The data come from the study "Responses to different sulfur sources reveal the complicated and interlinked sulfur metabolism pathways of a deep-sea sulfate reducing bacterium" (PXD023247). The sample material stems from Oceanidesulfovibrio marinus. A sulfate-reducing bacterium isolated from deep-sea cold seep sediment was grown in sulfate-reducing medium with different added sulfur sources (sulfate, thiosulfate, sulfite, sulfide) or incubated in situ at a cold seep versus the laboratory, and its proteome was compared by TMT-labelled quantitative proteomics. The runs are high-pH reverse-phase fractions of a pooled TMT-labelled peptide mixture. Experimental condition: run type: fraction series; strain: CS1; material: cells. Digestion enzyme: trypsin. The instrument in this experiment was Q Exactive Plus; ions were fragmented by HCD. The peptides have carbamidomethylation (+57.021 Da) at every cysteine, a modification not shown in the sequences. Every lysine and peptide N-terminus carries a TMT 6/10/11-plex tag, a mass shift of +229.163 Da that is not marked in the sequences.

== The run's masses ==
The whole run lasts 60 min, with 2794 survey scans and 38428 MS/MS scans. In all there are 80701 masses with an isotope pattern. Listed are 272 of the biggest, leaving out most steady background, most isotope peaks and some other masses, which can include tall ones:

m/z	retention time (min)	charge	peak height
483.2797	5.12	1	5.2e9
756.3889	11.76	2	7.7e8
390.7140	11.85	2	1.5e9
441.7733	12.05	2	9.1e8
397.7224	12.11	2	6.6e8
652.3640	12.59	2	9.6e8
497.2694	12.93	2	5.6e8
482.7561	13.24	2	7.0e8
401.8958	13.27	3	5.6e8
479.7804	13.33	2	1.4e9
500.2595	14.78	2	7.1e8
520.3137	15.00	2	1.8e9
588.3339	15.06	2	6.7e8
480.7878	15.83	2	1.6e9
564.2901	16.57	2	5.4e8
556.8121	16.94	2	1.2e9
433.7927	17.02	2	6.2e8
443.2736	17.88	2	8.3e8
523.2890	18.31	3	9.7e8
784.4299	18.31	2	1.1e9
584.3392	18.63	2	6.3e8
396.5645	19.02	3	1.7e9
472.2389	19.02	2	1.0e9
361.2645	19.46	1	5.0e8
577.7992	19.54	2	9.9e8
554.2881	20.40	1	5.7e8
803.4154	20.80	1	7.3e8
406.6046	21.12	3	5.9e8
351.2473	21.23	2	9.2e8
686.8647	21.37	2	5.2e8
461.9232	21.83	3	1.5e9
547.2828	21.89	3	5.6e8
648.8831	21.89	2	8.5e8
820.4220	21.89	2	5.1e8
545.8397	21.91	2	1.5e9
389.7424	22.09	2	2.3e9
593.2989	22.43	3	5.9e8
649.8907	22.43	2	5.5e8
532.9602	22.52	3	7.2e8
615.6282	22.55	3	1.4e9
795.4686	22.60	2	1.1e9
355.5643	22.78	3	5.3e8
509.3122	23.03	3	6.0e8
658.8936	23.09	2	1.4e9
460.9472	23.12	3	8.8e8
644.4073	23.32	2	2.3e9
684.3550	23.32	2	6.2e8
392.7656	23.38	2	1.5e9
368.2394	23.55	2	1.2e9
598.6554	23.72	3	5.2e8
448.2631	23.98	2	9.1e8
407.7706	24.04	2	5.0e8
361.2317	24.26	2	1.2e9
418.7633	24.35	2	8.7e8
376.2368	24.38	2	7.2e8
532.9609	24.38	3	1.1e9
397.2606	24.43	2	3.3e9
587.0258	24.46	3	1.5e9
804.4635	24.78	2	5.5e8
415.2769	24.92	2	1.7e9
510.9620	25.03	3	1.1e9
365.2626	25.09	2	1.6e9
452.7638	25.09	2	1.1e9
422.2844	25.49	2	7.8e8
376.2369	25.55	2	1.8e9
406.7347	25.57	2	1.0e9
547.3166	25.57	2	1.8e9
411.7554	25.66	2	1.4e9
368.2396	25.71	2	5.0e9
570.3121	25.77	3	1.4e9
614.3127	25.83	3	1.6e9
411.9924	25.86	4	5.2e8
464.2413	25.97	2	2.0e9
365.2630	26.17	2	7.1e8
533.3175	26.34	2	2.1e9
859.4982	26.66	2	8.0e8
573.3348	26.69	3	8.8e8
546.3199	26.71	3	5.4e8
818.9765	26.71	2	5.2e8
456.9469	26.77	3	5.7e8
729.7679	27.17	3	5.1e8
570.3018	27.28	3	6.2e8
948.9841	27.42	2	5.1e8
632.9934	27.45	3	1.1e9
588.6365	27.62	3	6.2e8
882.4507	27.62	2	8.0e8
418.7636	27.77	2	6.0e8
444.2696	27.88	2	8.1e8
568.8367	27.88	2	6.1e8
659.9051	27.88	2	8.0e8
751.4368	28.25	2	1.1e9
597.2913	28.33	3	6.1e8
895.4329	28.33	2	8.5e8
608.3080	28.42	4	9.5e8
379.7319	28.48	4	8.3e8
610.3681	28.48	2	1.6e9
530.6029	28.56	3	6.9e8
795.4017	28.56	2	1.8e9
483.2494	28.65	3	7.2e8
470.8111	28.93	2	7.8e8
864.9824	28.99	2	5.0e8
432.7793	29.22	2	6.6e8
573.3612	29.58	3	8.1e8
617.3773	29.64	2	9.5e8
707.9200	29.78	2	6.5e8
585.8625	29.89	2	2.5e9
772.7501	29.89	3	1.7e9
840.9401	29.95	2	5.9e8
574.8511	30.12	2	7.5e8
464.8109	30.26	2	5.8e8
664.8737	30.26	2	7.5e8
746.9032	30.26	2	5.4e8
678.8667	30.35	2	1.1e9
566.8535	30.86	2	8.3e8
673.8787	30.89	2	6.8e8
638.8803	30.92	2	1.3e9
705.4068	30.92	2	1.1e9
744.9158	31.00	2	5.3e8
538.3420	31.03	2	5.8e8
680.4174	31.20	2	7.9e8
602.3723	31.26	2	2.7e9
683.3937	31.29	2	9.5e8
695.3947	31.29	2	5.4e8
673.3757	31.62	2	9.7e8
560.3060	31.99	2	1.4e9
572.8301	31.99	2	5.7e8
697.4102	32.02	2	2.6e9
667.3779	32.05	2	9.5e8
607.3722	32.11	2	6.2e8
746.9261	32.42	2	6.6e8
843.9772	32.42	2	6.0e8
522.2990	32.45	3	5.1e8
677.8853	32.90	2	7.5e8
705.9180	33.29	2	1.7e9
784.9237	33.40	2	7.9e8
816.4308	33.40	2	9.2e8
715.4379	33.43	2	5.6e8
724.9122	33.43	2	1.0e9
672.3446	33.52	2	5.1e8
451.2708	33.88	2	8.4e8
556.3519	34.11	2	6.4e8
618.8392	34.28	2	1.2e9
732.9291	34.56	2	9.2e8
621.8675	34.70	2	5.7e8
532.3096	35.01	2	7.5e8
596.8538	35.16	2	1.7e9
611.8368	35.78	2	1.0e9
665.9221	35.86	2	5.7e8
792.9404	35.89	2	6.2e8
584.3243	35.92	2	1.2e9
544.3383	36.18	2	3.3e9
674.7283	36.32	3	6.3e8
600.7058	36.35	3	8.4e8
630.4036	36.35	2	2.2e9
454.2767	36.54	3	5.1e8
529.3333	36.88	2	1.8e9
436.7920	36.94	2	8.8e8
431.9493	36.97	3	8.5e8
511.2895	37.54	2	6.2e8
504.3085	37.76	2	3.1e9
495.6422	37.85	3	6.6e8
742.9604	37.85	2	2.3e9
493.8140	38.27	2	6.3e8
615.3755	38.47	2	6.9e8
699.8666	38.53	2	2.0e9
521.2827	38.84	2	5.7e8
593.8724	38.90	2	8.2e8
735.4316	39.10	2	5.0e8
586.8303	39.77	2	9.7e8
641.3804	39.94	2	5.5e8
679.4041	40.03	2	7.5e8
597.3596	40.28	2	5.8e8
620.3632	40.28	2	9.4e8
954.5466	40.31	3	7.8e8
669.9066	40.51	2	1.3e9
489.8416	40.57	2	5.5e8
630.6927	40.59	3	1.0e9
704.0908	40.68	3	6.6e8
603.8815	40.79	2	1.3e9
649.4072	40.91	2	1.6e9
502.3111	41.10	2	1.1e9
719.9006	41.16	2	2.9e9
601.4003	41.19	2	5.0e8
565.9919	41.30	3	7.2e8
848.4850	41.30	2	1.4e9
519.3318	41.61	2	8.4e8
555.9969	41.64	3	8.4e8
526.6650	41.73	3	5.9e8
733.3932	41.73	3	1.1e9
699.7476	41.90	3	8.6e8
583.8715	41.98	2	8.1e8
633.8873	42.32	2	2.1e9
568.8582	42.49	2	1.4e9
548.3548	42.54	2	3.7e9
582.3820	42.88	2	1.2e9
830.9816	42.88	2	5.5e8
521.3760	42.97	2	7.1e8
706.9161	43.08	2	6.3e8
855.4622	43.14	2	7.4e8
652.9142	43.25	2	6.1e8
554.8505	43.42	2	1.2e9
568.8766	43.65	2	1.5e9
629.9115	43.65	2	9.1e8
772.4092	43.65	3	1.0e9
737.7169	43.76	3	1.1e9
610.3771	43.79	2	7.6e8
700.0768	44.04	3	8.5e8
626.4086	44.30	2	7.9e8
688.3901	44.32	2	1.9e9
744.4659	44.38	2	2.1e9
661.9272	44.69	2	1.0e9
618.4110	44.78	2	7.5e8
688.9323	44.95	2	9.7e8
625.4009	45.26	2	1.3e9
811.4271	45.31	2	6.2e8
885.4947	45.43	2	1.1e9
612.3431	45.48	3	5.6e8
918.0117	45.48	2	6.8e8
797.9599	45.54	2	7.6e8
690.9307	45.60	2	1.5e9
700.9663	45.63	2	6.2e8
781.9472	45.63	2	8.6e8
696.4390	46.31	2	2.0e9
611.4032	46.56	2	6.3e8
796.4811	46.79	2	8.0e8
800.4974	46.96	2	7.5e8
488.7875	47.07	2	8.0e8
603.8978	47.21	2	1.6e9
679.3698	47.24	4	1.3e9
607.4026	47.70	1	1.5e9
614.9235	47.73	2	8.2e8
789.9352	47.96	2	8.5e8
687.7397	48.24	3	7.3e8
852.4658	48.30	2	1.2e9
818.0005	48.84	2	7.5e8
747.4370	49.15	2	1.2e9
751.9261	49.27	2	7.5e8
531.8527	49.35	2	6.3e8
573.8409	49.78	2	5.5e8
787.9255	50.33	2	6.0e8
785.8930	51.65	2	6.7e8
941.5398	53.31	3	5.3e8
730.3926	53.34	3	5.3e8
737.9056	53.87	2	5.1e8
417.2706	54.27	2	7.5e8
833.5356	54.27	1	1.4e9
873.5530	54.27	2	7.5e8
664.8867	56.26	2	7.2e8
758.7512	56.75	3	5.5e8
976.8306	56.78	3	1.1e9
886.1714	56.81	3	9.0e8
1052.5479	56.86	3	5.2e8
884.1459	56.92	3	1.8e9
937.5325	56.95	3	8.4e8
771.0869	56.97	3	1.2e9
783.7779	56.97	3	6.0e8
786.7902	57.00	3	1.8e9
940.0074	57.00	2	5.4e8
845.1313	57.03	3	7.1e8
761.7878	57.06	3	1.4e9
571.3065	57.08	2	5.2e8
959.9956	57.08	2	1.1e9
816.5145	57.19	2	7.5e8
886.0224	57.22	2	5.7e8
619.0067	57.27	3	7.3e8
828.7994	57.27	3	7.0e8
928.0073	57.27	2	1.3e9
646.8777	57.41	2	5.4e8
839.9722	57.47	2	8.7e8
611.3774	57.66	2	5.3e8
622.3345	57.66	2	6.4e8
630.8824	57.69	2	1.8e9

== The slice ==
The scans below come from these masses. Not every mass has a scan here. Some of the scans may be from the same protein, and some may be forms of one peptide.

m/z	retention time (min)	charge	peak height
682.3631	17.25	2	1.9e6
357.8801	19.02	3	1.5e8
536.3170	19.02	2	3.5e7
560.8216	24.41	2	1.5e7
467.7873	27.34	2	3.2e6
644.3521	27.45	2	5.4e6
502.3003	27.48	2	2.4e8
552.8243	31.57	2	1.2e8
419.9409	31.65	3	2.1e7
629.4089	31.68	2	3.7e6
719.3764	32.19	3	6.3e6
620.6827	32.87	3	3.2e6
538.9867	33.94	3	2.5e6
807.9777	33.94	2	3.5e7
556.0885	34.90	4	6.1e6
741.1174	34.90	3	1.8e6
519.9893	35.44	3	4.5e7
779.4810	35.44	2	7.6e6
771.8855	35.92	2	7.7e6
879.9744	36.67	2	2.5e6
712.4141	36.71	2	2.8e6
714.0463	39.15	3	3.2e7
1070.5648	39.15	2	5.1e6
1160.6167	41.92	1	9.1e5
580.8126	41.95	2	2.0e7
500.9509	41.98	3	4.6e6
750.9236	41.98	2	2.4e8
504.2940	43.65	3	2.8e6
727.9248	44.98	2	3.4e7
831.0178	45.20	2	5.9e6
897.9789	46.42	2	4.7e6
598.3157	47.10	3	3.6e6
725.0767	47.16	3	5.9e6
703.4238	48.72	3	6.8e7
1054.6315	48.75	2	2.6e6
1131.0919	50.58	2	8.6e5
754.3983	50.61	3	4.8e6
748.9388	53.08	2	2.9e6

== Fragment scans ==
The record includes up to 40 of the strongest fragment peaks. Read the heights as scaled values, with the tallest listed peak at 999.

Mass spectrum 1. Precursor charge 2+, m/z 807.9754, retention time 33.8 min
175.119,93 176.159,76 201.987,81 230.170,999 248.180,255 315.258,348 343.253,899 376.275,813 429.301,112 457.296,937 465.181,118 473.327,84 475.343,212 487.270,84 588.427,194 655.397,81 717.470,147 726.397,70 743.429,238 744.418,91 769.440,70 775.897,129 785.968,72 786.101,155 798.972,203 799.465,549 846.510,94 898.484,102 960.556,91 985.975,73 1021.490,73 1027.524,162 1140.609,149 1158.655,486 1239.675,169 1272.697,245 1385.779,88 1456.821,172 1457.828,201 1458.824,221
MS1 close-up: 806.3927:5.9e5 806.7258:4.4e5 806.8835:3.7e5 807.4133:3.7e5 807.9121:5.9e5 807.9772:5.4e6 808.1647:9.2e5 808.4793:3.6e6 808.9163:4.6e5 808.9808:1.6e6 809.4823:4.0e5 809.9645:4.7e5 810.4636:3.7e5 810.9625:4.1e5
Assigned peaks: 230.170 intact tag, 315.258 a1, 343.253 b1, 376.275 y1, 429.301 a2, 457.296 b2, 475.343 y2, 588.427 y3, 655.397 b4, 717.470 y4, 769.440 b5, 798.972 p-H2O²⁺, 799.465 p-NH3²⁺, 846.510 y5, 898.484 b6, 960.556 y6, 1027.524 b7, 1140.609 b8, 1158.655 y8, 1239.675 b9, 1272.697 y9
Sequence: LNPTNEELVK, 99%

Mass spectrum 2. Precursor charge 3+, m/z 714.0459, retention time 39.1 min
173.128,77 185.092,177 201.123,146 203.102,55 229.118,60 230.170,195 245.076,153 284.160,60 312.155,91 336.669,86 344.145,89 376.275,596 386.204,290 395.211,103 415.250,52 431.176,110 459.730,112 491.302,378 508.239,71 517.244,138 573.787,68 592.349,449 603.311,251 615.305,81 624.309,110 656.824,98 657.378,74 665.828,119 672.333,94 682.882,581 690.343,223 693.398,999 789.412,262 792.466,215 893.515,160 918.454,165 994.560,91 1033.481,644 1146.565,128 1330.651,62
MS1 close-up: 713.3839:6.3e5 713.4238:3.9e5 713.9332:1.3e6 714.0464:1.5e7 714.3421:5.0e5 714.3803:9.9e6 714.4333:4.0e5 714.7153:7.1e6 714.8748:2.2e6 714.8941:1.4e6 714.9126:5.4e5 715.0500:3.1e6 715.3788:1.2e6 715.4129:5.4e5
Assigned peaks: 173.128 int TV-CO, 185.092 int TT-H2O, 201.123 int TV, 203.102 int TT, 229.118 int VE, 230.170 intact tag, 245.076 int ED, 344.145 int VED, 376.275 y1, 415.250 b2, 431.176 int SVED, 491.302 y2, 592.349 y3, 603.311 b4, 672.333 b5-H2O, 690.343 b5, 693.398 y4, 789.412 b6, 792.466 y5, 893.515 y6, 918.454 b7, 994.560 y7, 1033.481 b8, 1146.565 b9, 1330.651 b11-H2O
Sequence: GQGMSVEDLTTVTTDK, 99%

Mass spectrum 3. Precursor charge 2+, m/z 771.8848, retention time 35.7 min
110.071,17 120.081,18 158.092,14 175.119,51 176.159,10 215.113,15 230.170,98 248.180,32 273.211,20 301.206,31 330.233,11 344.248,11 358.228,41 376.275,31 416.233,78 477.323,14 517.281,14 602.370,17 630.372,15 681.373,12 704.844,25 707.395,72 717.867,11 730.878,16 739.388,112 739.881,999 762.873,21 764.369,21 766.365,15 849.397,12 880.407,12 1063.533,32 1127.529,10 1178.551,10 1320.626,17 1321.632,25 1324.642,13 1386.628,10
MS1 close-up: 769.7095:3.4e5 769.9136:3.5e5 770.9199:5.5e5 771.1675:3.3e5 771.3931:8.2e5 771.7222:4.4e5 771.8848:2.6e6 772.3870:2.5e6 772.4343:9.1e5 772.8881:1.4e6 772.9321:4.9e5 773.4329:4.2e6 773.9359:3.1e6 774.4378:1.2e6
Assigned peaks: 120.081 immonium F, 158.092 y1-NH3, 175.119 y1, 215.113 y2-NH3, 230.170 intact tag, 273.211 a1, 301.206 b1, 416.233 b2, 517.281 b3, 739.881 p-CH4SO²⁺, 762.873 p-H2O²⁺, 766.365 y7, 849.397 y8-CH4SO, 1063.533 y10-CH4SO, 1127.529 y10
Sequence: ADTLM(+15.99)GCFGLGR, 99%

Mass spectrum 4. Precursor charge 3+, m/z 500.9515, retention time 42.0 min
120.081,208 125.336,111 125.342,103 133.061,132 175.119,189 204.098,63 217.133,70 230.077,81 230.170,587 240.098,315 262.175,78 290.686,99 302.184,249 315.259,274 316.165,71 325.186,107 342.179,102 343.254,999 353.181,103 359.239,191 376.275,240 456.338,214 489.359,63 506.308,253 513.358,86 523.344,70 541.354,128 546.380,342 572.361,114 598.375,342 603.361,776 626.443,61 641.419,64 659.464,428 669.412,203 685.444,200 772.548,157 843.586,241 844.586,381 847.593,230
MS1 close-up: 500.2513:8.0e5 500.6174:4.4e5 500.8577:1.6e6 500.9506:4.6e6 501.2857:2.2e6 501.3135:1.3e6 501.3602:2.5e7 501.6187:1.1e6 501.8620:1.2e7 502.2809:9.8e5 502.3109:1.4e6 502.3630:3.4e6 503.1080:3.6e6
Assigned peaks: 120.081 immonium F, 175.119 y1, 230.077 int ND, 230.170 intact tag, 302.184 y5²⁺, 315.259 a1, 316.165 int PFA, 343.254 b1, 359.239 y3, 506.308 y4, 513.358 a3, 523.344 b3-H2O, 541.354 b3, 598.375 b4, 603.361 y5, 641.419 a5, 669.412 b5
Sequence: IPTGANDPFALR, 99%

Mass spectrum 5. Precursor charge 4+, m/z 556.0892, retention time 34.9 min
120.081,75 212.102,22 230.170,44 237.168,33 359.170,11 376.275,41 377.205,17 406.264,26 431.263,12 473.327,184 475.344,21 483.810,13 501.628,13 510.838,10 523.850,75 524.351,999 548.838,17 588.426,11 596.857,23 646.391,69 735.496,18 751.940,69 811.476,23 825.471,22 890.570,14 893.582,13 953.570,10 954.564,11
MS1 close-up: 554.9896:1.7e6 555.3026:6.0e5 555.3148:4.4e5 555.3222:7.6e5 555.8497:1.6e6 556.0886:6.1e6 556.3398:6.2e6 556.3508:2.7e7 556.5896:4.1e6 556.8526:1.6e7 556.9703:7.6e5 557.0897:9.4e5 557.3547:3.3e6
Assigned peaks: 120.081 immonium F, 230.170 intact tag, 237.168 y2²⁺, 359.170 int PNF, 376.275 y1, 431.263 b7³⁺, 473.327 y2, 483.810 b4²⁺, 501.628 b9³⁺, 596.857 b6²⁺, 646.391 b7²⁺, 751.940 b9²⁺, 825.471 b10²⁺
Sequence: LHEKPEVPNFVPK, 99%

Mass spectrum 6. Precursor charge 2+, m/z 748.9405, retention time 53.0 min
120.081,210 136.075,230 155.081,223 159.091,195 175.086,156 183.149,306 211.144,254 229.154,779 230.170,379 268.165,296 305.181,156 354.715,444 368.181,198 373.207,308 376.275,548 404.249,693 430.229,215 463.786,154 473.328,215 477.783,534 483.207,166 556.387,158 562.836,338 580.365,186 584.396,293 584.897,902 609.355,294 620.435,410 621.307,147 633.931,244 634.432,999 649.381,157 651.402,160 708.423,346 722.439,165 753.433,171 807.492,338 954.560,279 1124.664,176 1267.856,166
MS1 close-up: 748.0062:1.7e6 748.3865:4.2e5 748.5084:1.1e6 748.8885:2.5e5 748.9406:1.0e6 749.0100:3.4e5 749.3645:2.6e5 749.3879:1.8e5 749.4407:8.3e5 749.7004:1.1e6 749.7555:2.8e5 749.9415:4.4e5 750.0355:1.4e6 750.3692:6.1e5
Assigned peaks: 120.081 immonium F, 230.170 intact tag, 268.165 int LGP, 373.207 y4, 430.229 y5, 477.783 b6²⁺, 562.836 b8²⁺, 609.355 b3, 708.423 b4, 807.492 b5, 954.560 b6, 1124.664 b8
Sequence: LEHVVFLGPLGS, 99%

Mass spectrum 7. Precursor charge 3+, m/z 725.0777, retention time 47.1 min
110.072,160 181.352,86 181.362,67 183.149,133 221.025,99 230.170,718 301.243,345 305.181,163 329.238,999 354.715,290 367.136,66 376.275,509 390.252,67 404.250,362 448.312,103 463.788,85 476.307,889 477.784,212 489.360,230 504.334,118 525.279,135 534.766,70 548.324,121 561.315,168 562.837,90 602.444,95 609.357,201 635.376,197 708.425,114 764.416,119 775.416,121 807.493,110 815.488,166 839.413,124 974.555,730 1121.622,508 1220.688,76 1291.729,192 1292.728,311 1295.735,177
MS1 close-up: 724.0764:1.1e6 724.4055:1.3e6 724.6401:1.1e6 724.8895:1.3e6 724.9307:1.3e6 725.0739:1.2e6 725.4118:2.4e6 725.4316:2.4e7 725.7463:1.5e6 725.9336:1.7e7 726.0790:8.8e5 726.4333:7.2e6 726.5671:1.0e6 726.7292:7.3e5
Against scan 6, this peptide measures about 676.34 Da heavier. Recurring here: scan 6's b3, b4, b5, b6²⁺ and b8²⁺.
Assigned peaks: 110.072 immonium H, 230.170 intact tag, 305.181 b3²⁺, 354.715 b4²⁺, 376.275 y1, 404.250 b5²⁺, 477.784 b6²⁺, 525.279 y8²⁺, 548.324 y3, 562.837 b8²⁺, 609.357 b3, 708.425 b4, 775.416 y6-CH4SO, 807.493 b5, 839.413 y6
Sequence: LEHVVFLGPLGSM(+15.99)GDK, 99%
Likely co-fragmented peptide: VFPLEMQK, charge 2, m/z 725.43; its peaks: 476.307 b2, 504.334 y2, 635.376 y3, 764.416 y4, 815.488 b5, 974.555 y6, 1121.622 y7

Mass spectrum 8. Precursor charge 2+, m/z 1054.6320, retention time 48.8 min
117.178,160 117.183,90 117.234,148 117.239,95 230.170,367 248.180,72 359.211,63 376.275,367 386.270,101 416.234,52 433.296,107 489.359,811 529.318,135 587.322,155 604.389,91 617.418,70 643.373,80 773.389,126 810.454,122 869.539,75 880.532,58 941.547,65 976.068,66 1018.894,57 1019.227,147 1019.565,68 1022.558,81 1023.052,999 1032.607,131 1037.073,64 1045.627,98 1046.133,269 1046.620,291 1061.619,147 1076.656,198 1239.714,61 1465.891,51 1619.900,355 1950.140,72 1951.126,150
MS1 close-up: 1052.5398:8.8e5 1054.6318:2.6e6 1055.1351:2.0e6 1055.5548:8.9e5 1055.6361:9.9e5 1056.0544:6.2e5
Assigned peaks: 230.170 intact tag, 376.275 y1, 386.270 b1, 489.359 y2, 604.389 y3, 643.373 b3, 810.454 b11²⁺, 869.539 b5, 880.532 y5, 1032.607 b6, 1045.627 p-H2O²⁺, 1076.656 y7, 1239.714 y8, 1465.891 y10, 1619.900 b11
Sequence: RQEILYPVYLDLK, 99%
Likely co-fragmented peptide: EIDADM(+15.99)QPFAEALGK, charge 2, m/z 1055.05; its peaks: 433.296 y2, 587.322 b3, 617.418 y4, 773.389 b5, 1061.619 y8

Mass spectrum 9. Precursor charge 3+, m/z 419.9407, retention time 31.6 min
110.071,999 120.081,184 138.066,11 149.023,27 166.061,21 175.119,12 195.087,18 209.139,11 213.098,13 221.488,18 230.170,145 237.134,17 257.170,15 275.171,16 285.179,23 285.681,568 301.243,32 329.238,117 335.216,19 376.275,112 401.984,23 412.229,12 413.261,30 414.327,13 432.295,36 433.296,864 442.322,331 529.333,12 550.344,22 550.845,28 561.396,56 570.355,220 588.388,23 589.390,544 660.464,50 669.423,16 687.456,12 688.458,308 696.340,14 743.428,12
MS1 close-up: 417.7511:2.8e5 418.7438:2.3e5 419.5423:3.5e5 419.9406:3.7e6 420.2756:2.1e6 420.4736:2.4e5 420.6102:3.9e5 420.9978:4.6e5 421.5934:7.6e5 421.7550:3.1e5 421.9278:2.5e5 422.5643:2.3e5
Assigned peaks: 110.071 immonium H, 120.081 immonium F, 195.087 int HG, 209.139 int VH-CO, 230.170 intact tag, 237.134 int VH, 285.681 y3²⁺, 301.243 a1, 329.238 b1, 335.216 y4²⁺, 376.275 y1, 413.261 b5²⁺, 414.327 a2, 433.296 y2, 442.322 b2, 561.396 a3, 570.355 y3, 589.390 b3, 660.464 a4, 669.423 y4, 688.458 b4
Sequence: VLFVHGK, 99%

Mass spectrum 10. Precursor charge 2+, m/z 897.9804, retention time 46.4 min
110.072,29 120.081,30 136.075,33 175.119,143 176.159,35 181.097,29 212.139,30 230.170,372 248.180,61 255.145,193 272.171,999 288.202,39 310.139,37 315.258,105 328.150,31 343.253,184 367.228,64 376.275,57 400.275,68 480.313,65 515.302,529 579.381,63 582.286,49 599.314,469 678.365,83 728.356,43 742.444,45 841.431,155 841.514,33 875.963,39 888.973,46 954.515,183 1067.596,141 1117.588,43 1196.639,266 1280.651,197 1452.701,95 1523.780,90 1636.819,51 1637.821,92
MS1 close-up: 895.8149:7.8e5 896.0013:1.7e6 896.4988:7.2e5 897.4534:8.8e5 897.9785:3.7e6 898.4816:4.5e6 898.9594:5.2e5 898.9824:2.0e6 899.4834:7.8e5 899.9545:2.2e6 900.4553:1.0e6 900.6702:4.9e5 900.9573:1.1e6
Assigned peaks: 136.075 immonium Y, 175.119 y1, 230.170 intact tag, 255.145 y2-NH3, 272.171 y2, 310.139 int EPT-H2O, 315.258 a1, 328.150 int EPT, 343.253 b1, 400.275 b2, 515.302 b3, 582.286 y5-NH3, 599.314 y5, 678.365 b4, 728.356 y6, 841.431 b5, 888.973 p-H2O²⁺, 954.515 b6, 1067.596 b7, 1117.588 y9, 1196.639 b8, 1280.651 y10, 1452.701 y12, 1523.780 b11
Sequence: LGDYYLLEPTEPR, 99%

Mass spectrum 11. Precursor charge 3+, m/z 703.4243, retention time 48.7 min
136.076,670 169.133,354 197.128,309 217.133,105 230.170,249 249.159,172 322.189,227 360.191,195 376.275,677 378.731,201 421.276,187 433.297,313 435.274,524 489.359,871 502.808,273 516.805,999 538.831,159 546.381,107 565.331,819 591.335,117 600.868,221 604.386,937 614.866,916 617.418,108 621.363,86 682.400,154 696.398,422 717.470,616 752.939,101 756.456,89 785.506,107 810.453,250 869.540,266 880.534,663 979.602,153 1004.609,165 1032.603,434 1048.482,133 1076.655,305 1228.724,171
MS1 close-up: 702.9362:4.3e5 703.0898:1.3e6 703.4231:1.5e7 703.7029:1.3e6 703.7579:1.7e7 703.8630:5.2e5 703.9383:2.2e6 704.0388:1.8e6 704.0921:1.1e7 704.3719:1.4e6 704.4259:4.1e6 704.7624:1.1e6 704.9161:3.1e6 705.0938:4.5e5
Same neutral mass as scan 8, in a different charge state and at about the same time. Recurring here: scan 8's b5, b6, b11²⁺, y1, y2, y3, y5 and y7.
Assigned peaks: 136.076 immonium Y, 169.133 int PV-CO, 197.128 int PV, 230.170 intact tag, 322.189 b3²⁺, 360.191 int YPV, 376.275 y1, 378.731 b4²⁺, 435.274 b5²⁺, 489.359 y2, 516.805 b6²⁺, 538.831 y7²⁺, 565.331 b7²⁺, 604.386 y3, 614.866 b8²⁺, 696.398 b9²⁺, 717.470 y4, 752.939 b10²⁺, 756.456 b4, 810.453 b11²⁺, 869.540 b5, 880.534 y5, 979.602 y6, 1004.609 a6, 1032.603 b6, 1076.655 y7, 1228.724 b8
Sequence: RQEILYPVYLDLK, 99%

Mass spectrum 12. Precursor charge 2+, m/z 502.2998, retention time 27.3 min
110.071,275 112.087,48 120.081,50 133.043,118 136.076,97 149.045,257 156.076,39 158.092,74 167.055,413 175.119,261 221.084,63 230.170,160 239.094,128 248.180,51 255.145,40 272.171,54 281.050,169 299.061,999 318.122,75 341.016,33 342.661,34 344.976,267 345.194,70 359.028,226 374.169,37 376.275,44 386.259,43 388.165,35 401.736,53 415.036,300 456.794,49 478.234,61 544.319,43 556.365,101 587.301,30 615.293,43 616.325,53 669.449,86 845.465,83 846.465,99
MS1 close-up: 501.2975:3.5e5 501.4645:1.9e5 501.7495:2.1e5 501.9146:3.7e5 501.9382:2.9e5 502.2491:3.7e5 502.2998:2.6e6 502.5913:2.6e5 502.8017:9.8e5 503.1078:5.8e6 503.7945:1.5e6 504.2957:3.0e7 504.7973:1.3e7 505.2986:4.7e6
Assigned peaks: 112.087 immonium R-NH3, 133.043 immonium C(cam), 158.092 y1-NH3, 175.119 y1, 230.170 intact tag, 318.122 y2-NH3, 386.259 b2, 556.365 b4, 669.449 b5
Sequence: GVLGICR, 90%

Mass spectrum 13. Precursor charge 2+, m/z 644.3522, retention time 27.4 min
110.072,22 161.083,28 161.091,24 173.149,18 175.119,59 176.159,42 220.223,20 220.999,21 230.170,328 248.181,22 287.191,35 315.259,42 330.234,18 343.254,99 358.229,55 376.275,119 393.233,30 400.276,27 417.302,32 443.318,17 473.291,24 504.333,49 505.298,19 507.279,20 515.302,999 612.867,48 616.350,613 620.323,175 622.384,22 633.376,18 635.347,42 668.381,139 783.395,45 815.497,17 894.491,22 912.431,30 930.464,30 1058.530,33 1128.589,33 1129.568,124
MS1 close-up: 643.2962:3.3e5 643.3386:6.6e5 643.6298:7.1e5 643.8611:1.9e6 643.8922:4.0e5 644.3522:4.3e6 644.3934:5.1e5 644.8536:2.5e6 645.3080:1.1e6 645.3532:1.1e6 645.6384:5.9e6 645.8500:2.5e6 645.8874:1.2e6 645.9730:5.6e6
Assigned peaks: 230.170 intact tag, 287.191 b1, 330.234 a2, 358.229 b2, 376.275 y1, 505.298 b3, 620.323 b4, 635.347 p-H2O²⁺, 668.381 y3, 783.395 b5, 912.431 b6
Sequence: GAFDYEK, 99%

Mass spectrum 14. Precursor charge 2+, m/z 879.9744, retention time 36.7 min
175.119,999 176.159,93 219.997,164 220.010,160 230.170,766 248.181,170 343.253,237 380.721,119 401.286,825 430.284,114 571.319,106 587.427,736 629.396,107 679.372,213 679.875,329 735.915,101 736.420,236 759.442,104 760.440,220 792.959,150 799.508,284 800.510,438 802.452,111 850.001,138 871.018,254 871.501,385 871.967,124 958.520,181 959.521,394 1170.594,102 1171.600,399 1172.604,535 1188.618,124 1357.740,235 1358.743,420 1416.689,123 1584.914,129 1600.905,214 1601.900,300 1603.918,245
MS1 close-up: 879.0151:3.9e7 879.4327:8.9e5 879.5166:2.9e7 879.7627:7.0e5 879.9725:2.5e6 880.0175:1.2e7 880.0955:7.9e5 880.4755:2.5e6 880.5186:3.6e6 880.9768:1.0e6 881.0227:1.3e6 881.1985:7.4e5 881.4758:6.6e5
Assigned peaks: 175.119 y1, 230.170 intact tag, 343.253 b1, 430.284 b2, 571.319 y5, 1171.600 b9-NH3, 1172.604 b9-NH3 isotope, 1188.618 b9, 1416.689 y13
Sequence: LSNGLCSLNPAVER, 90%

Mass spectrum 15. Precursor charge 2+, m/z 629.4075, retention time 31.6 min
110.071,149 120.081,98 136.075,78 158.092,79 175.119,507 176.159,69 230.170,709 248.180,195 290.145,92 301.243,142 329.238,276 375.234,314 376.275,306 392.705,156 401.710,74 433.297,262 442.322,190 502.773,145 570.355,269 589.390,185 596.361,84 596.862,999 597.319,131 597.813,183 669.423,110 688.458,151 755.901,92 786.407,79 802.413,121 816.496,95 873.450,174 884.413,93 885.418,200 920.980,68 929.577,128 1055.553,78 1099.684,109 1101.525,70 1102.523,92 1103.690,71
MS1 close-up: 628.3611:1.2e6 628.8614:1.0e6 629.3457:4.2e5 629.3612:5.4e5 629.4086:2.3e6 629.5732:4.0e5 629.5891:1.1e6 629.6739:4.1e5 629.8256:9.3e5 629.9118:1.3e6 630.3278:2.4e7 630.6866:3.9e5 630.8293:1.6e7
Same neutral mass as scan 9, in a different charge state and at about the same time. The peaks in common include that scan's b1, b2, b3, b4, y1, y2, y3 and y4.
Assigned peaks: 110.071 immonium H, 120.081 immonium F, 230.170 intact tag, 301.243 a1, 329.238 b1, 376.275 y1, 433.297 y2, 442.322 b2, 570.355 y3, 589.390 b3, 669.423 y4, 688.458 b4, 816.496 y5, 929.577 y6
Sequence: VLFVHGK, 99%

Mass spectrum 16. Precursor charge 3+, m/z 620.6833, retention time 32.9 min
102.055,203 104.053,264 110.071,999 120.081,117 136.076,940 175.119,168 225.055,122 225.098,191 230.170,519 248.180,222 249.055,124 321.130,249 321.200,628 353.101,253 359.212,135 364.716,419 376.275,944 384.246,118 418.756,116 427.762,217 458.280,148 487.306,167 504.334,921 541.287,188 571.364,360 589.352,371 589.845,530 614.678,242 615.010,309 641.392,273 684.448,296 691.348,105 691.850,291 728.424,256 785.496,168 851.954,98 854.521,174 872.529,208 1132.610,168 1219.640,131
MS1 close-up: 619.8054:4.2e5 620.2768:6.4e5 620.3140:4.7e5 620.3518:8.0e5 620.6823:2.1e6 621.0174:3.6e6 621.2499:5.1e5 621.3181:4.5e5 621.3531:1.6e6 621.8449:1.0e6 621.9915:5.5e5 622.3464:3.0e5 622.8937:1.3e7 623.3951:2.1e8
Assigned peaks: 102.055 immonium E, 104.053 immonium M, 110.071 immonium H, 225.098 int SH, 230.170 intact tag, 321.200 y3²⁺, 359.212 b1, 364.716 y4²⁺, 376.275 y1, 458.280 b2, 487.306 y2-NH3, 504.334 y2, 571.364 b3, 614.678 p-H2O³⁺, 615.010 p-NH3³⁺, 641.392 y3, 684.448 b4, 728.424 y4, 785.496 b5, 854.521 b6-H2O, 872.529 b6, 1132.610 b8, 1219.640 b9
Sequence: EVLLTSMESHQK, 99%

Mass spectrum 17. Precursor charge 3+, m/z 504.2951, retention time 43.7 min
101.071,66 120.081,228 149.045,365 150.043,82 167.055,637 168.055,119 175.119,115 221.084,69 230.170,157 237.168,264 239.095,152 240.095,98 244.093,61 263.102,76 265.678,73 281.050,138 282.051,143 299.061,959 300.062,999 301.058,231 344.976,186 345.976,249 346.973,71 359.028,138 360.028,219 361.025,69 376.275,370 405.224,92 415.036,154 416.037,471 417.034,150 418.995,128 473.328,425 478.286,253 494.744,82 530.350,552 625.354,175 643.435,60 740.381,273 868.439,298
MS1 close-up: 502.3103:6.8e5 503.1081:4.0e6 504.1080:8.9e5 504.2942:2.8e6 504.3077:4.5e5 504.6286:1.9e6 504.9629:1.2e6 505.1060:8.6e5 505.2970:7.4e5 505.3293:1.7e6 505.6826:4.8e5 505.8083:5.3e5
Assigned peaks: none
Sequence: unknown

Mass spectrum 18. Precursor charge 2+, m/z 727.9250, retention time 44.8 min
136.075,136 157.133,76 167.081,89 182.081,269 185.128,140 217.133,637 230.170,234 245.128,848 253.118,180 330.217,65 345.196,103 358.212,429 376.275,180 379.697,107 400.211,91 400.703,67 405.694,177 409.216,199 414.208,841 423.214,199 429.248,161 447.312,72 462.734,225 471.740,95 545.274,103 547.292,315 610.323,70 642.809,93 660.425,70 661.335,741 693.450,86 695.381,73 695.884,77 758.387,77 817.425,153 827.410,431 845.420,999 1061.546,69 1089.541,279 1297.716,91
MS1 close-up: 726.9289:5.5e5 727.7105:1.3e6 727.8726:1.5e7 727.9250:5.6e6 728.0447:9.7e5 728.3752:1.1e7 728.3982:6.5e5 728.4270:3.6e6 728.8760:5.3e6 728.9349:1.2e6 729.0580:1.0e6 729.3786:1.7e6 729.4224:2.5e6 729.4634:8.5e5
Assigned peaks: 230.170 intact tag, 345.196 b1, 376.275 y1, 447.312 y2, 660.425 y4, 1061.546 b8-H2O
Sequence: DFFGVNVAK, 90%

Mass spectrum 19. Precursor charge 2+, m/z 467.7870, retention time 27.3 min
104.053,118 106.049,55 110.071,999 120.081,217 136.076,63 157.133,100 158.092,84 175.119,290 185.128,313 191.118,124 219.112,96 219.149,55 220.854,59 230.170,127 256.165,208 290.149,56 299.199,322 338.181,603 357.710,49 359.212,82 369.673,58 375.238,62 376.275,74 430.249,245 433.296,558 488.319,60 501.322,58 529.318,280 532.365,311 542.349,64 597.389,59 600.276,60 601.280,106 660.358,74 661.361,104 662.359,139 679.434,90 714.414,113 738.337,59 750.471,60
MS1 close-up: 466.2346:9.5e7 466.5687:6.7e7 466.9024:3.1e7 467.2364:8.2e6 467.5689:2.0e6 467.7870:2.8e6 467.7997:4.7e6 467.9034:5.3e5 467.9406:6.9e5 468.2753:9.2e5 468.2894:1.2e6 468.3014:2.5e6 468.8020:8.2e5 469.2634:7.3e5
Assigned peaks: 120.081 immonium F, 158.092 y1-NH3, 175.119 y1, 230.170 intact tag, 542.349 b4
Sequence: AAIGFAR, 90%

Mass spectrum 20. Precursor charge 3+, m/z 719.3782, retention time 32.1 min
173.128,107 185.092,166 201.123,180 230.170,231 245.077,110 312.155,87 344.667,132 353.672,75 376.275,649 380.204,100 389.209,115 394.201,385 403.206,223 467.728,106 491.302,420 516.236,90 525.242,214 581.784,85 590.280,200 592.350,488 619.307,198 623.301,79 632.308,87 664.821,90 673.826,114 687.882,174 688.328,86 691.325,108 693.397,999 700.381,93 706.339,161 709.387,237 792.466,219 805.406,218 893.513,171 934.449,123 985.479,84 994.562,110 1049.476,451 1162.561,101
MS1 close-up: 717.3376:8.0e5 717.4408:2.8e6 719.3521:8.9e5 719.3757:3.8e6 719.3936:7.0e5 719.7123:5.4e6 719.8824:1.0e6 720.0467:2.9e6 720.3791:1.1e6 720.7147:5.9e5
Relative to scan 2, this peptide measures about 16.00 Da heavier. Recurring here: that scan's y1, y2, y3, y4, y5, y6 and y7. Shifted by that mass: that scan's b4 to 619.307, b5 to 706.339, b6 to 805.406, b7 to 934.449, b8 to 1049.476.
Assigned peaks: 173.128 int TV-CO, 201.123 int TV, 230.170 intact tag, 245.077 int ED, 376.275 y1, 491.302 y2, 592.350 y3, 619.307 b4, 688.328 b5-H2O, 693.397 y4, 706.339 b5, 792.466 y5, 805.406 b6, 893.513 y6, 934.449 b7, 985.479 b8-CH4SO, 994.562 y7, 1049.476 b8, 1162.561 b9
Sequence: GQGM(+15.99)SVEDLTTVTTDK, 99%

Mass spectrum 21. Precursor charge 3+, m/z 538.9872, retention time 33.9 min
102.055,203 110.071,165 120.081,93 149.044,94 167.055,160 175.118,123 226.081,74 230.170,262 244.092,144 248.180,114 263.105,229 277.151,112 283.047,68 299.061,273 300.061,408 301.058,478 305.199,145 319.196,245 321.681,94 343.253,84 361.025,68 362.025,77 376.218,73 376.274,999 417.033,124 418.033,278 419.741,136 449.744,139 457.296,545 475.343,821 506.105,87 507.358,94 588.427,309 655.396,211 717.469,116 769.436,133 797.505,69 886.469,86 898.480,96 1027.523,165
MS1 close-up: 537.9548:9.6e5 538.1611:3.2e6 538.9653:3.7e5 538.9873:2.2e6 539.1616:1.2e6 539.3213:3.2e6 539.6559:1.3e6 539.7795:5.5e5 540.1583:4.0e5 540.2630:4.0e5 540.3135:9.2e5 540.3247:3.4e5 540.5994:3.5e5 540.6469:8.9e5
Same neutral mass as scan 1, in a different charge state and at about the same time. Shared peaks include scan 1's b4, b5, b6, b7, y1, y2, y3 and y4.
Assigned peaks: 102.055 immonium E, 226.081 int NE-H2O, 230.170 intact tag, 244.092 int NE, 343.253 b1, 376.274 y1, 457.296 b2, 475.343 y2, 588.427 y3, 655.396 b4, 717.469 y4, 769.436 b5, 898.480 b6, 1027.523 b7
Sequence: LNPTNEELVK, 99%

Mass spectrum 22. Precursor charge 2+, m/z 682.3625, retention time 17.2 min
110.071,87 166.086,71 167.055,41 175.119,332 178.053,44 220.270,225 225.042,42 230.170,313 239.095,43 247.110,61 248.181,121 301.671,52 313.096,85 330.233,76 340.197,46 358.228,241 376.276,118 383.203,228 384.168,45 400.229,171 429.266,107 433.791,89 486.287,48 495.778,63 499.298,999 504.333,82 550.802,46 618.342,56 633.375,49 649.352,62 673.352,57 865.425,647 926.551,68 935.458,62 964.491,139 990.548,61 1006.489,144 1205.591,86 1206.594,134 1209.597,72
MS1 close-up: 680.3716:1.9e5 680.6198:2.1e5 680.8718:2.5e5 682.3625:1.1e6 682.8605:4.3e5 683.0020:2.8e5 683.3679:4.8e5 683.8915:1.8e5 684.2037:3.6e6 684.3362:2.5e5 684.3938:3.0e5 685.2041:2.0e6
Assigned peaks: 175.119 y1, 230.170 intact tag, 330.233 a1, 358.228 b1, 383.203 y4-NH3, 400.229 y4, 429.266 b2, 486.287 b3, 499.298 y5, 649.352 b4, 673.352 p-H2O²⁺, 865.425 b6, 935.458 y9, 964.491 b7, 1006.489 y10
Sequence: QAGYTDVPGAR, 99%

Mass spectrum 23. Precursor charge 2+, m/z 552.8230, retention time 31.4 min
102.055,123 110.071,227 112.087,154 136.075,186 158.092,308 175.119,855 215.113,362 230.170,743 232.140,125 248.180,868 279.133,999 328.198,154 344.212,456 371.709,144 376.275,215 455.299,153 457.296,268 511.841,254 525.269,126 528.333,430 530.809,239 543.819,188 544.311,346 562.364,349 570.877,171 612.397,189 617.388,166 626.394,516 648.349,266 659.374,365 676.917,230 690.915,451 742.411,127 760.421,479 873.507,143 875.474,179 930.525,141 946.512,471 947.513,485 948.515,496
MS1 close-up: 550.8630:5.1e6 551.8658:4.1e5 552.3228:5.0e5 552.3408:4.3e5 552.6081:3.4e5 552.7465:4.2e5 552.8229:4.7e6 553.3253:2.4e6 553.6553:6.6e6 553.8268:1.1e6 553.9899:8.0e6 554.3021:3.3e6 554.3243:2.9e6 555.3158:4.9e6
Assigned peaks: 112.087 immonium R-NH3, 158.092 y1-NH3, 175.119 y1, 215.113 y2-NH3, 230.170 intact tag, 232.140 y2, 328.198 y3-NH3, 344.212 b1, 457.296 b2, 528.333 b3, 543.819 p-H2O²⁺, 544.311 p-NH3²⁺, 648.349 y6, 659.374 b4, 742.411 b5-H2O, 760.421 b5, 873.507 b6, 930.525 b7
Sequence: NLAMTLGR, 99%

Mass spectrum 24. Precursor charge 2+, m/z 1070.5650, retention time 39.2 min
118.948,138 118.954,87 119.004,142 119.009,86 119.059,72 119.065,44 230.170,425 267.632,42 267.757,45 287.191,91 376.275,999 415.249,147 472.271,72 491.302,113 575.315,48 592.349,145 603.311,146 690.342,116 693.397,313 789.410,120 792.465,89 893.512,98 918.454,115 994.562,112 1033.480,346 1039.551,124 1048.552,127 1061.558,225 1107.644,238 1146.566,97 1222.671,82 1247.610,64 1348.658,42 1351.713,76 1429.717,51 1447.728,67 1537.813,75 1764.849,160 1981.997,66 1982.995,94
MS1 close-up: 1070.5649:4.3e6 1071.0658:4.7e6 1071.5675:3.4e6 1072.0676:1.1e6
The same neutral mass as scan 2, in a different charge state and at about the same time. Shared peaks include scan 2's b9, y1, y2, y3, y4, y5, y6 and y7.
Assigned peaks: 230.170 intact tag, 287.191 b1, 376.275 y1, 415.249 b2, 472.271 b3, 491.302 y2, 575.315 a4, 592.349 y3, 603.311 b4, 690.342 b5, 693.397 y4, 789.410 b6, 792.465 y5, 893.512 y6, 918.454 b7, 994.562 y7, 1033.480 b8, 1061.558 p-H2O²⁺, 1107.644 y8, 1146.566 b9, 1222.671 y9, 1247.610 b10, 1348.658 b11, 1351.713 y10, 1429.717 b12-H2O, 1447.728 b12, 1537.813 y12, 1764.849 b15
Sequence: GQGMSVEDLTTVTTDK, 99%

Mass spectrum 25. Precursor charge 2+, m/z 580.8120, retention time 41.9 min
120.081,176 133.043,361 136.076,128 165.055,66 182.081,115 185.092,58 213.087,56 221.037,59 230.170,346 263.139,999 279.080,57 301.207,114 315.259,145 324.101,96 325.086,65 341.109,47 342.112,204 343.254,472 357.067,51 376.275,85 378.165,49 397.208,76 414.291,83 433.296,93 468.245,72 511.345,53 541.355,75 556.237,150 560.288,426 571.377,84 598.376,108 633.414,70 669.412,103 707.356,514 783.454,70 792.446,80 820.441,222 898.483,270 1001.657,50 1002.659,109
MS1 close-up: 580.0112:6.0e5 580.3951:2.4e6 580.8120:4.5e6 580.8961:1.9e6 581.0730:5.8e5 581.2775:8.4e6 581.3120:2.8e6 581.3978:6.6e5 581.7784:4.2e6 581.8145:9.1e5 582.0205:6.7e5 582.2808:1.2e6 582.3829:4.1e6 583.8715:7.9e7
Against scan 4, this peptide measures about 340.22 Da lighter. The two peak together, so the shorter may have broken off the longer in the ion source. Shared peaks include scan 4's b1, b3, b4 and b5. Shifted by that mass: scan 4's y5 to 263.139 (y2 here).
Assigned peaks: 120.081 immonium F, 230.170 intact tag, 263.139 y2, 315.259 a1, 343.254 b1, 378.165 y3, 541.355 b3, 556.237 int PTGAND, 598.376 b4, 669.412 b5, 783.454 b6, 898.483 b7
Sequence: IPTGANDPF, 99%

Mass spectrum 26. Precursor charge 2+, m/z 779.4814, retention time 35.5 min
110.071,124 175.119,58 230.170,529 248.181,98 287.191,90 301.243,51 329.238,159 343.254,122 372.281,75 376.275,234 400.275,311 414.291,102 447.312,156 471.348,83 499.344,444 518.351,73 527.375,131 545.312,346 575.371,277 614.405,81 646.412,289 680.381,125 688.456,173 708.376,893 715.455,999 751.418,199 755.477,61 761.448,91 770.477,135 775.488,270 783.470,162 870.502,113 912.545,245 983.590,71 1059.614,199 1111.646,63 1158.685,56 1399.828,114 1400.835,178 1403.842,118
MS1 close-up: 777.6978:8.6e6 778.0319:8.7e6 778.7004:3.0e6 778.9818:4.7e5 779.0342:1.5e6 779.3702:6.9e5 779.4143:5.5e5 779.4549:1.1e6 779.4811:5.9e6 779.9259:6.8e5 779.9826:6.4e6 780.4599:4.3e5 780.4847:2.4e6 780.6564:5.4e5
Assigned peaks: 110.071 immonium H, 230.170 intact tag, 287.191 b1, 372.281 a2, 376.275 y1, 400.275 b2, 447.312 y2, 471.348 a3, 499.344 b3, 518.351 y3, 575.371 y4, 646.412 b4, 688.456 y5, 755.477 a5, 770.477 p-H2O²⁺, 775.488 y6, 783.470 b5, 870.502 b6, 912.545 y7, 983.590 b7, 1059.614 y8, 1111.646 b9, 1158.685 y9
Sequence: GLVFHSLGAAK, 99%

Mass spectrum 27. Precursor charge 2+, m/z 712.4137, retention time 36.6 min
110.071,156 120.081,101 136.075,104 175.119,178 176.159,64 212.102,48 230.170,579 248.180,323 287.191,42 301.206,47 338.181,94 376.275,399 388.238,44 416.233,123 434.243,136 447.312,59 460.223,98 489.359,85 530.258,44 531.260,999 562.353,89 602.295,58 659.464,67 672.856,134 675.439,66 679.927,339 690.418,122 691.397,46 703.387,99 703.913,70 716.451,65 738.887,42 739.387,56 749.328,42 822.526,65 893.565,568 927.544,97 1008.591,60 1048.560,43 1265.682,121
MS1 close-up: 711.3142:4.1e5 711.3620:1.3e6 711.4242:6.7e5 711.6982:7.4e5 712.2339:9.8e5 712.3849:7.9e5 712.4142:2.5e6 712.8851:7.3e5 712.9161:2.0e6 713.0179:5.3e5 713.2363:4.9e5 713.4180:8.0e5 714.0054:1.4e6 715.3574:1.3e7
Assigned peaks: 136.075 immonium Y, 230.170 intact tag, 287.191 b1, 376.275 y1, 388.238 a2, 416.233 b2, 489.359 y2, 531.260 b3, 602.295 b4, 659.464 y4, 822.526 y5, 893.565 y6, 1008.591 y7
Sequence: GEN(+0.98)AYGLLK, 99%

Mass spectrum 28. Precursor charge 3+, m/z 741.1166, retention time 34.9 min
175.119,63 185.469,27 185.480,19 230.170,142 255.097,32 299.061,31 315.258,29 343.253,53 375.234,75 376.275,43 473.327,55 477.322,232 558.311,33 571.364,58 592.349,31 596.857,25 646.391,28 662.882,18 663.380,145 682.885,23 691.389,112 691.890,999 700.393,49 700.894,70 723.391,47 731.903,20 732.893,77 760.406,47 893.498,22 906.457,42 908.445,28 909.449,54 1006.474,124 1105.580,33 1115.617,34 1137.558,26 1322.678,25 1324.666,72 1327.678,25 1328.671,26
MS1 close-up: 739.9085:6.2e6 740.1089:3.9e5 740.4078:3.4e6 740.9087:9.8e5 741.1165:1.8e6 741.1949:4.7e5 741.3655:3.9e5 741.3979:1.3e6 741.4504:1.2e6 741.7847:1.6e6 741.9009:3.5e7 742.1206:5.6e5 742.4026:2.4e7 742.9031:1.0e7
Same neutral mass as scan 5, at another charge and at about the same time. Recurring here: scan 5's b6²⁺, b7²⁺, y1 and y2.
Assigned peaks: 230.170 intact tag, 315.258 a1, 343.253 b1, 376.275 y1, 473.327 y2, 596.857 b6²⁺, 646.391 b7²⁺
Sequence: LHEKPEVPNFVPK, 90%

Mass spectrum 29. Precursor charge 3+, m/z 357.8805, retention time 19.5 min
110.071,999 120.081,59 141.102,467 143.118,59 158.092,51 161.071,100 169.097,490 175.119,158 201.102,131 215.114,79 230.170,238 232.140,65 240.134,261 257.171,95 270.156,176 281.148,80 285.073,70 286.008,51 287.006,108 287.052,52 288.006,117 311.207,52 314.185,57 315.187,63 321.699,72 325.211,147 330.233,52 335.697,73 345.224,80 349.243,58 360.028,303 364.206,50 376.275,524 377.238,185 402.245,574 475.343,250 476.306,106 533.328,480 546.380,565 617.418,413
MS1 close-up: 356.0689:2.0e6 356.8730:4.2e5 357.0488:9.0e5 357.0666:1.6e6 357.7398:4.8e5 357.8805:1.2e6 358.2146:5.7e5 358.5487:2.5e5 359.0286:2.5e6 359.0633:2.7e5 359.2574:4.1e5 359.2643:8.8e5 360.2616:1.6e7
Assigned peaks: 110.071 immonium H, 120.081 immonium F, 158.092 y1-NH3, 175.119 y1, 215.114 y2-NH3, 230.170 intact tag, 232.140 y2, 270.156 y5²⁺, 335.697 b4²⁺, 345.224 y3, 349.243 a1, 364.206 b5²⁺, 377.238 b1, 402.245 y4, 476.306 b2, 533.328 b3
Sequence: FVGHGIGR, 99%

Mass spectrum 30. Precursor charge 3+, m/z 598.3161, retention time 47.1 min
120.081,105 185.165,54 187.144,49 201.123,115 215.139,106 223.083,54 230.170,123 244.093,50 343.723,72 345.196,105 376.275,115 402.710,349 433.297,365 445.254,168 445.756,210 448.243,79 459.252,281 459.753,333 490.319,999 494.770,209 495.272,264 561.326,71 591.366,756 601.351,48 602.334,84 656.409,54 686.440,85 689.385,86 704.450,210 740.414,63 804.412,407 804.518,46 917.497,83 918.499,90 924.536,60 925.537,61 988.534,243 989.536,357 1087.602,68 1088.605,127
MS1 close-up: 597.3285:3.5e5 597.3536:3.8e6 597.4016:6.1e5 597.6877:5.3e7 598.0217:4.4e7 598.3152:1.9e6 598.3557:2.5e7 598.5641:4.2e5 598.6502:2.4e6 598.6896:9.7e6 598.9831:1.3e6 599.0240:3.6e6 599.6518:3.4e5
Assigned peaks: 120.081 immonium F, 230.170 intact tag, 459.252 y8-NH3²⁺, 602.334 b4, 656.409 y6, 917.497 y8-NH3, 918.499 y8-NH3 isotope
Sequence: SAVDPCFMGTIPLR, 60%; something else, 40%
Likely co-fragmented peptide: AM(+15.99)LQDIAVLTGGK, charge 3, m/z 597.69; its peaks: 376.275 y1, 433.297 y2, 448.243 b2, 490.319 y3, 561.326 b3, 591.366 y4, 689.385 b4, 704.450 y5, 804.412 b5, 988.534 b7, 1087.602 b8

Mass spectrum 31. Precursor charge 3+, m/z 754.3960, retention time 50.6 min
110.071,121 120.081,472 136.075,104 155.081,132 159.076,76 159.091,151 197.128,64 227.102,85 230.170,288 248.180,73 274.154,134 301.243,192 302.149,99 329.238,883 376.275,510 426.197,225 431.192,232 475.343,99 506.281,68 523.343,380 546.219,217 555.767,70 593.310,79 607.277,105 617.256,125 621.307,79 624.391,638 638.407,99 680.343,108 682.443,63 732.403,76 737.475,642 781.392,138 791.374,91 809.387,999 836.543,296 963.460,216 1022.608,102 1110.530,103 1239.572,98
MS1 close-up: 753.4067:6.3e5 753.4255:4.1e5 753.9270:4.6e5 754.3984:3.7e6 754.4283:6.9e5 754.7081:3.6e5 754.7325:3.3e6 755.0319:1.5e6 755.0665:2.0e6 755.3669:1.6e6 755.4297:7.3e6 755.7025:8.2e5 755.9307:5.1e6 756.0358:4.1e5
Assigned peaks: 120.081 immonium F, 155.081 int PG, 227.102 int EP, 230.170 intact tag, 302.149 int PGF, 376.275 y1, 431.192 int EPGF, 506.281 b2, 523.343 y2, 546.219 int PGFEN(+0.98), 593.310 b3, 617.256 int PGFEN(+0.98)A, 624.391 y3, 680.343 b4, 737.475 y4, 781.392 a5, 791.374 b5-H2O, 809.387 b5, 836.543 y5, 963.460 b7, 1022.608 y7, 1110.530 b8, 1239.572 b9
Sequence: EFSSEPGFEN(+0.98)AVLTFK, 95%

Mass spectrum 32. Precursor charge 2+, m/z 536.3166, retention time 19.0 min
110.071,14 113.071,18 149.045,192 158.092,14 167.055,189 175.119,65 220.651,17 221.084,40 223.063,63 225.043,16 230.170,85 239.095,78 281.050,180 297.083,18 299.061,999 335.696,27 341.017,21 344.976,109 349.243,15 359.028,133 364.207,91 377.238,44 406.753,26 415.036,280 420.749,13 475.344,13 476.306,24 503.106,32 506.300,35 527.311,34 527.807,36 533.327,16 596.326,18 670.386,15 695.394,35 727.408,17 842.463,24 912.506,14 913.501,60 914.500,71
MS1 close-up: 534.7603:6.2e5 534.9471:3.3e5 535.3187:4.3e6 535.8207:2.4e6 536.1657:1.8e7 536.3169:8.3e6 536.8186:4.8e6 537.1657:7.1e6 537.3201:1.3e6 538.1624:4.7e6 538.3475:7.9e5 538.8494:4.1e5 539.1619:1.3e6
The same neutral mass as scan 29, at another charge. Shared peaks include scan 29's b1, b2, b3, b4²⁺, b5²⁺ and y1.
Assigned peaks: 110.071 immonium H, 158.092 y1-NH3, 175.119 y1, 230.170 intact tag, 335.696 b4²⁺, 349.243 a1, 364.207 b5²⁺, 377.238 b1, 420.749 b6²⁺, 476.306 b2, 527.311 p-H2O²⁺, 527.807 p-NH3²⁺, 533.327 b3, 596.326 y6, 670.386 b4, 695.394 y7, 727.408 b5
Sequence: FVGHGIGR, 99%

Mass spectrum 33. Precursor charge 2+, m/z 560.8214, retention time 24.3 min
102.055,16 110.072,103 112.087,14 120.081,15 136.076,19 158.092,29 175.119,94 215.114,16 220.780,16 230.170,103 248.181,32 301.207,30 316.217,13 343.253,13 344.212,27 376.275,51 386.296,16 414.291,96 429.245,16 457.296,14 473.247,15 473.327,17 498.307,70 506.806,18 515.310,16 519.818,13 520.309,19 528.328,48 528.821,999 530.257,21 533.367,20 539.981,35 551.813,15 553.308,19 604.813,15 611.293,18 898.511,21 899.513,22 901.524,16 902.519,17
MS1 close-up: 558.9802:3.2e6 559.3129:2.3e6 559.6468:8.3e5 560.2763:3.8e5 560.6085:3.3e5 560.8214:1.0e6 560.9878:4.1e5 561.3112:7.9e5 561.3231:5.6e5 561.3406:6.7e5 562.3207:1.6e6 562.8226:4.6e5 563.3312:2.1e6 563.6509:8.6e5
Relative to scan 23, this peptide measures about 16.00 Da heavier. The peaks in common include scan 23's b1, b2, b3 and y1.
Assigned peaks: 112.087 immonium R-NH3, 158.092 y1-NH3, 175.119 y1, 215.114 y2-NH3, 230.170 intact tag, 316.217 a1, 344.212 b1, 429.245 y4-NH3, 457.296 b2, 528.328 b3, 528.821 p-CH4SO²⁺, 551.813 p-H2O²⁺
Sequence: NLAM(+15.99)TLGR, 90%

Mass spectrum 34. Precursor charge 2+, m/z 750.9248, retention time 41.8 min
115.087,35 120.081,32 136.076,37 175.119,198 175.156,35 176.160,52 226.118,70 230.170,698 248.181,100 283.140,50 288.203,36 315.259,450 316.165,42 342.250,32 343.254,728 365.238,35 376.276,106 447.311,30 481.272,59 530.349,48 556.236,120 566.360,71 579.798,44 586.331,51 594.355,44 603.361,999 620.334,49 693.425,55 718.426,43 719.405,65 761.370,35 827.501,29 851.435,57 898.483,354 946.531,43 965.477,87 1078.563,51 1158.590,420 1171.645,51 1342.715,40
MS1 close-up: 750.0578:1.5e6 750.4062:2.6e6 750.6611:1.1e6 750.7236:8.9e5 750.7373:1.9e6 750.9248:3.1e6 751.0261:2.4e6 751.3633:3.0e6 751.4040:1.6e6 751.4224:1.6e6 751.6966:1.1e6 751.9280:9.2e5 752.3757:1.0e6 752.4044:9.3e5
The same neutral mass as scan 4, at another charge and at about the same time. The peaks in common include scan 4's b1, y1 and y5.
Assigned peaks: 120.081 immonium F, 175.119 y1, 230.170 intact tag, 288.203 y2, 315.259 a1, 316.165 int PFA, 343.254 b1, 556.236 int PTGAND, 579.798 y11²⁺, 586.331 y5-NH3, 603.361 y5, 898.483 b7, 1158.590 y11
Sequence: IPTGANDPFALR, 90%

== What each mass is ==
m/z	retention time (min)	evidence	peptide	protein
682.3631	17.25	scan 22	QAGYTDVPGAR	glyS
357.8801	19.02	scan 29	FVGHGIGR	map
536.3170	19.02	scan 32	FVGHGIGR	map
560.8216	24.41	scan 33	NLAM(+15.99)TLGR	glyS
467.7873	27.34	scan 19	AAIGFAR	glyS
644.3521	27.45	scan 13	GAFDYEK	glyS
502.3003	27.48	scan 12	GVLGICR	glyS
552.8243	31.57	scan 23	NLAMTLGR	glyS
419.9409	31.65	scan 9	VLFVHGK	DNA-binding protein (A0A6P1ZA31)
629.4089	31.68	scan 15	VLFVHGK	DNA-binding protein (A0A6P1ZA31)
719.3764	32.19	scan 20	GQGM(+15.99)SVEDLTTVTTDK	glyS
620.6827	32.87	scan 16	EVLLTSMESHQK	glyS
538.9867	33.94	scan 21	LNPTNEELVK	glyS
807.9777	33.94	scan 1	LNPTNEELVK	glyS
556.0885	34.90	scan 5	LHEKPEVPNFVPK	map
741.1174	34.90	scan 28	LHEKPEVPNFVPK	map
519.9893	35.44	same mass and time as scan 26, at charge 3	GLVFHSLGAAK	DNA-binding protein (A0A6P1ZA31)
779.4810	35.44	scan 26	GLVFHSLGAAK	DNA-binding protein (A0A6P1ZA31)
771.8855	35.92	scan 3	ADTLM(+15.99)GCFGLGR	glyS
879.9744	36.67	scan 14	LSNGLCSLNPAVER	rnr
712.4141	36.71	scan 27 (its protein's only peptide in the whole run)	GEN(+0.98)AYGLLK	prfB (rests on one peptide)
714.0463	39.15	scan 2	GQGMSVEDLTTVTTDK	glyS
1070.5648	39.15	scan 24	GQGMSVEDLTTVTTDK	glyS
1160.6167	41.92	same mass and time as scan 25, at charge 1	IPTGANDPF	glyS
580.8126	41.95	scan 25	IPTGANDPF	glyS
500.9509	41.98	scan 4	IPTGANDPFALR	glyS
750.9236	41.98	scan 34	IPTGANDPFALR	glyS
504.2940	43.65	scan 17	not assigned	-
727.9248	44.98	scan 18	DFFGVNVAK	Chemotaxis protein CheV (A0A6P1ZGT1)
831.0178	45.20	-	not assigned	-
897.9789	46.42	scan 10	LGDYYLLEPTEPR	rnr
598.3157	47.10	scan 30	SAVDPCFMGTIPLR (uncertain)	Chemotaxis protein CheV (A0A6P1ZGT1), if the peptide is right
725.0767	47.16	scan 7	LEHVVFLGPLGSM(+15.99)GDK	glyS
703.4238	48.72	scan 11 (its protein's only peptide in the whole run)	RQEILYPVYLDLK	Uncharacterized protein (A0A6P1ZHU7) (rests on one peptide)
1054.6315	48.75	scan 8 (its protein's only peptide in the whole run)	RQEILYPVYLDLK	Uncharacterized protein (A0A6P1ZHU7) (rests on one peptide)
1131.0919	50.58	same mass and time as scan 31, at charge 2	EFSSEPGFEN(+0.98)AVLTFK	glyS
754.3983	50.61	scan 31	EFSSEPGFEN(+0.98)AVLTFK	glyS
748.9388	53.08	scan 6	LEHVVFLGPLGS	glyS

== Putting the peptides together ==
- Scans 1, 2, 3, 4, 6, 7, 12, 13, 16, 19, 20, 21, 22, 23, 24, 25, 31, 33 and 34: 14 peptides of Glycine--tRNA ligase beta subunit (glyS, A0A6M4X901). These scans cover residues 87-109, 198-204, 272-283, 304-313, 346-361, 456-479, 481-487, 552-562, 570-585 and 616-623 of its 693 residues.
- Scans 5, 28, 29 and 32: 2 peptides of Methionine aminopeptidase (map, A0A6P1ZDX2). These scans cover residues 171-178 and 180-192 of its 255 residues.
- Scans 9, 15 and 26: 2 peptides of DNA-binding protein (DQK91_21300, A0A6P1ZA31). These scans cover residues 102-112 and 154-160 of its 199 residues.
- Scans 10 and 14: 2 peptides of Ribonuclease R (rnr, A0ABX6N9Z5). These scans cover residues 157-169 and 334-347 of its 722 residues.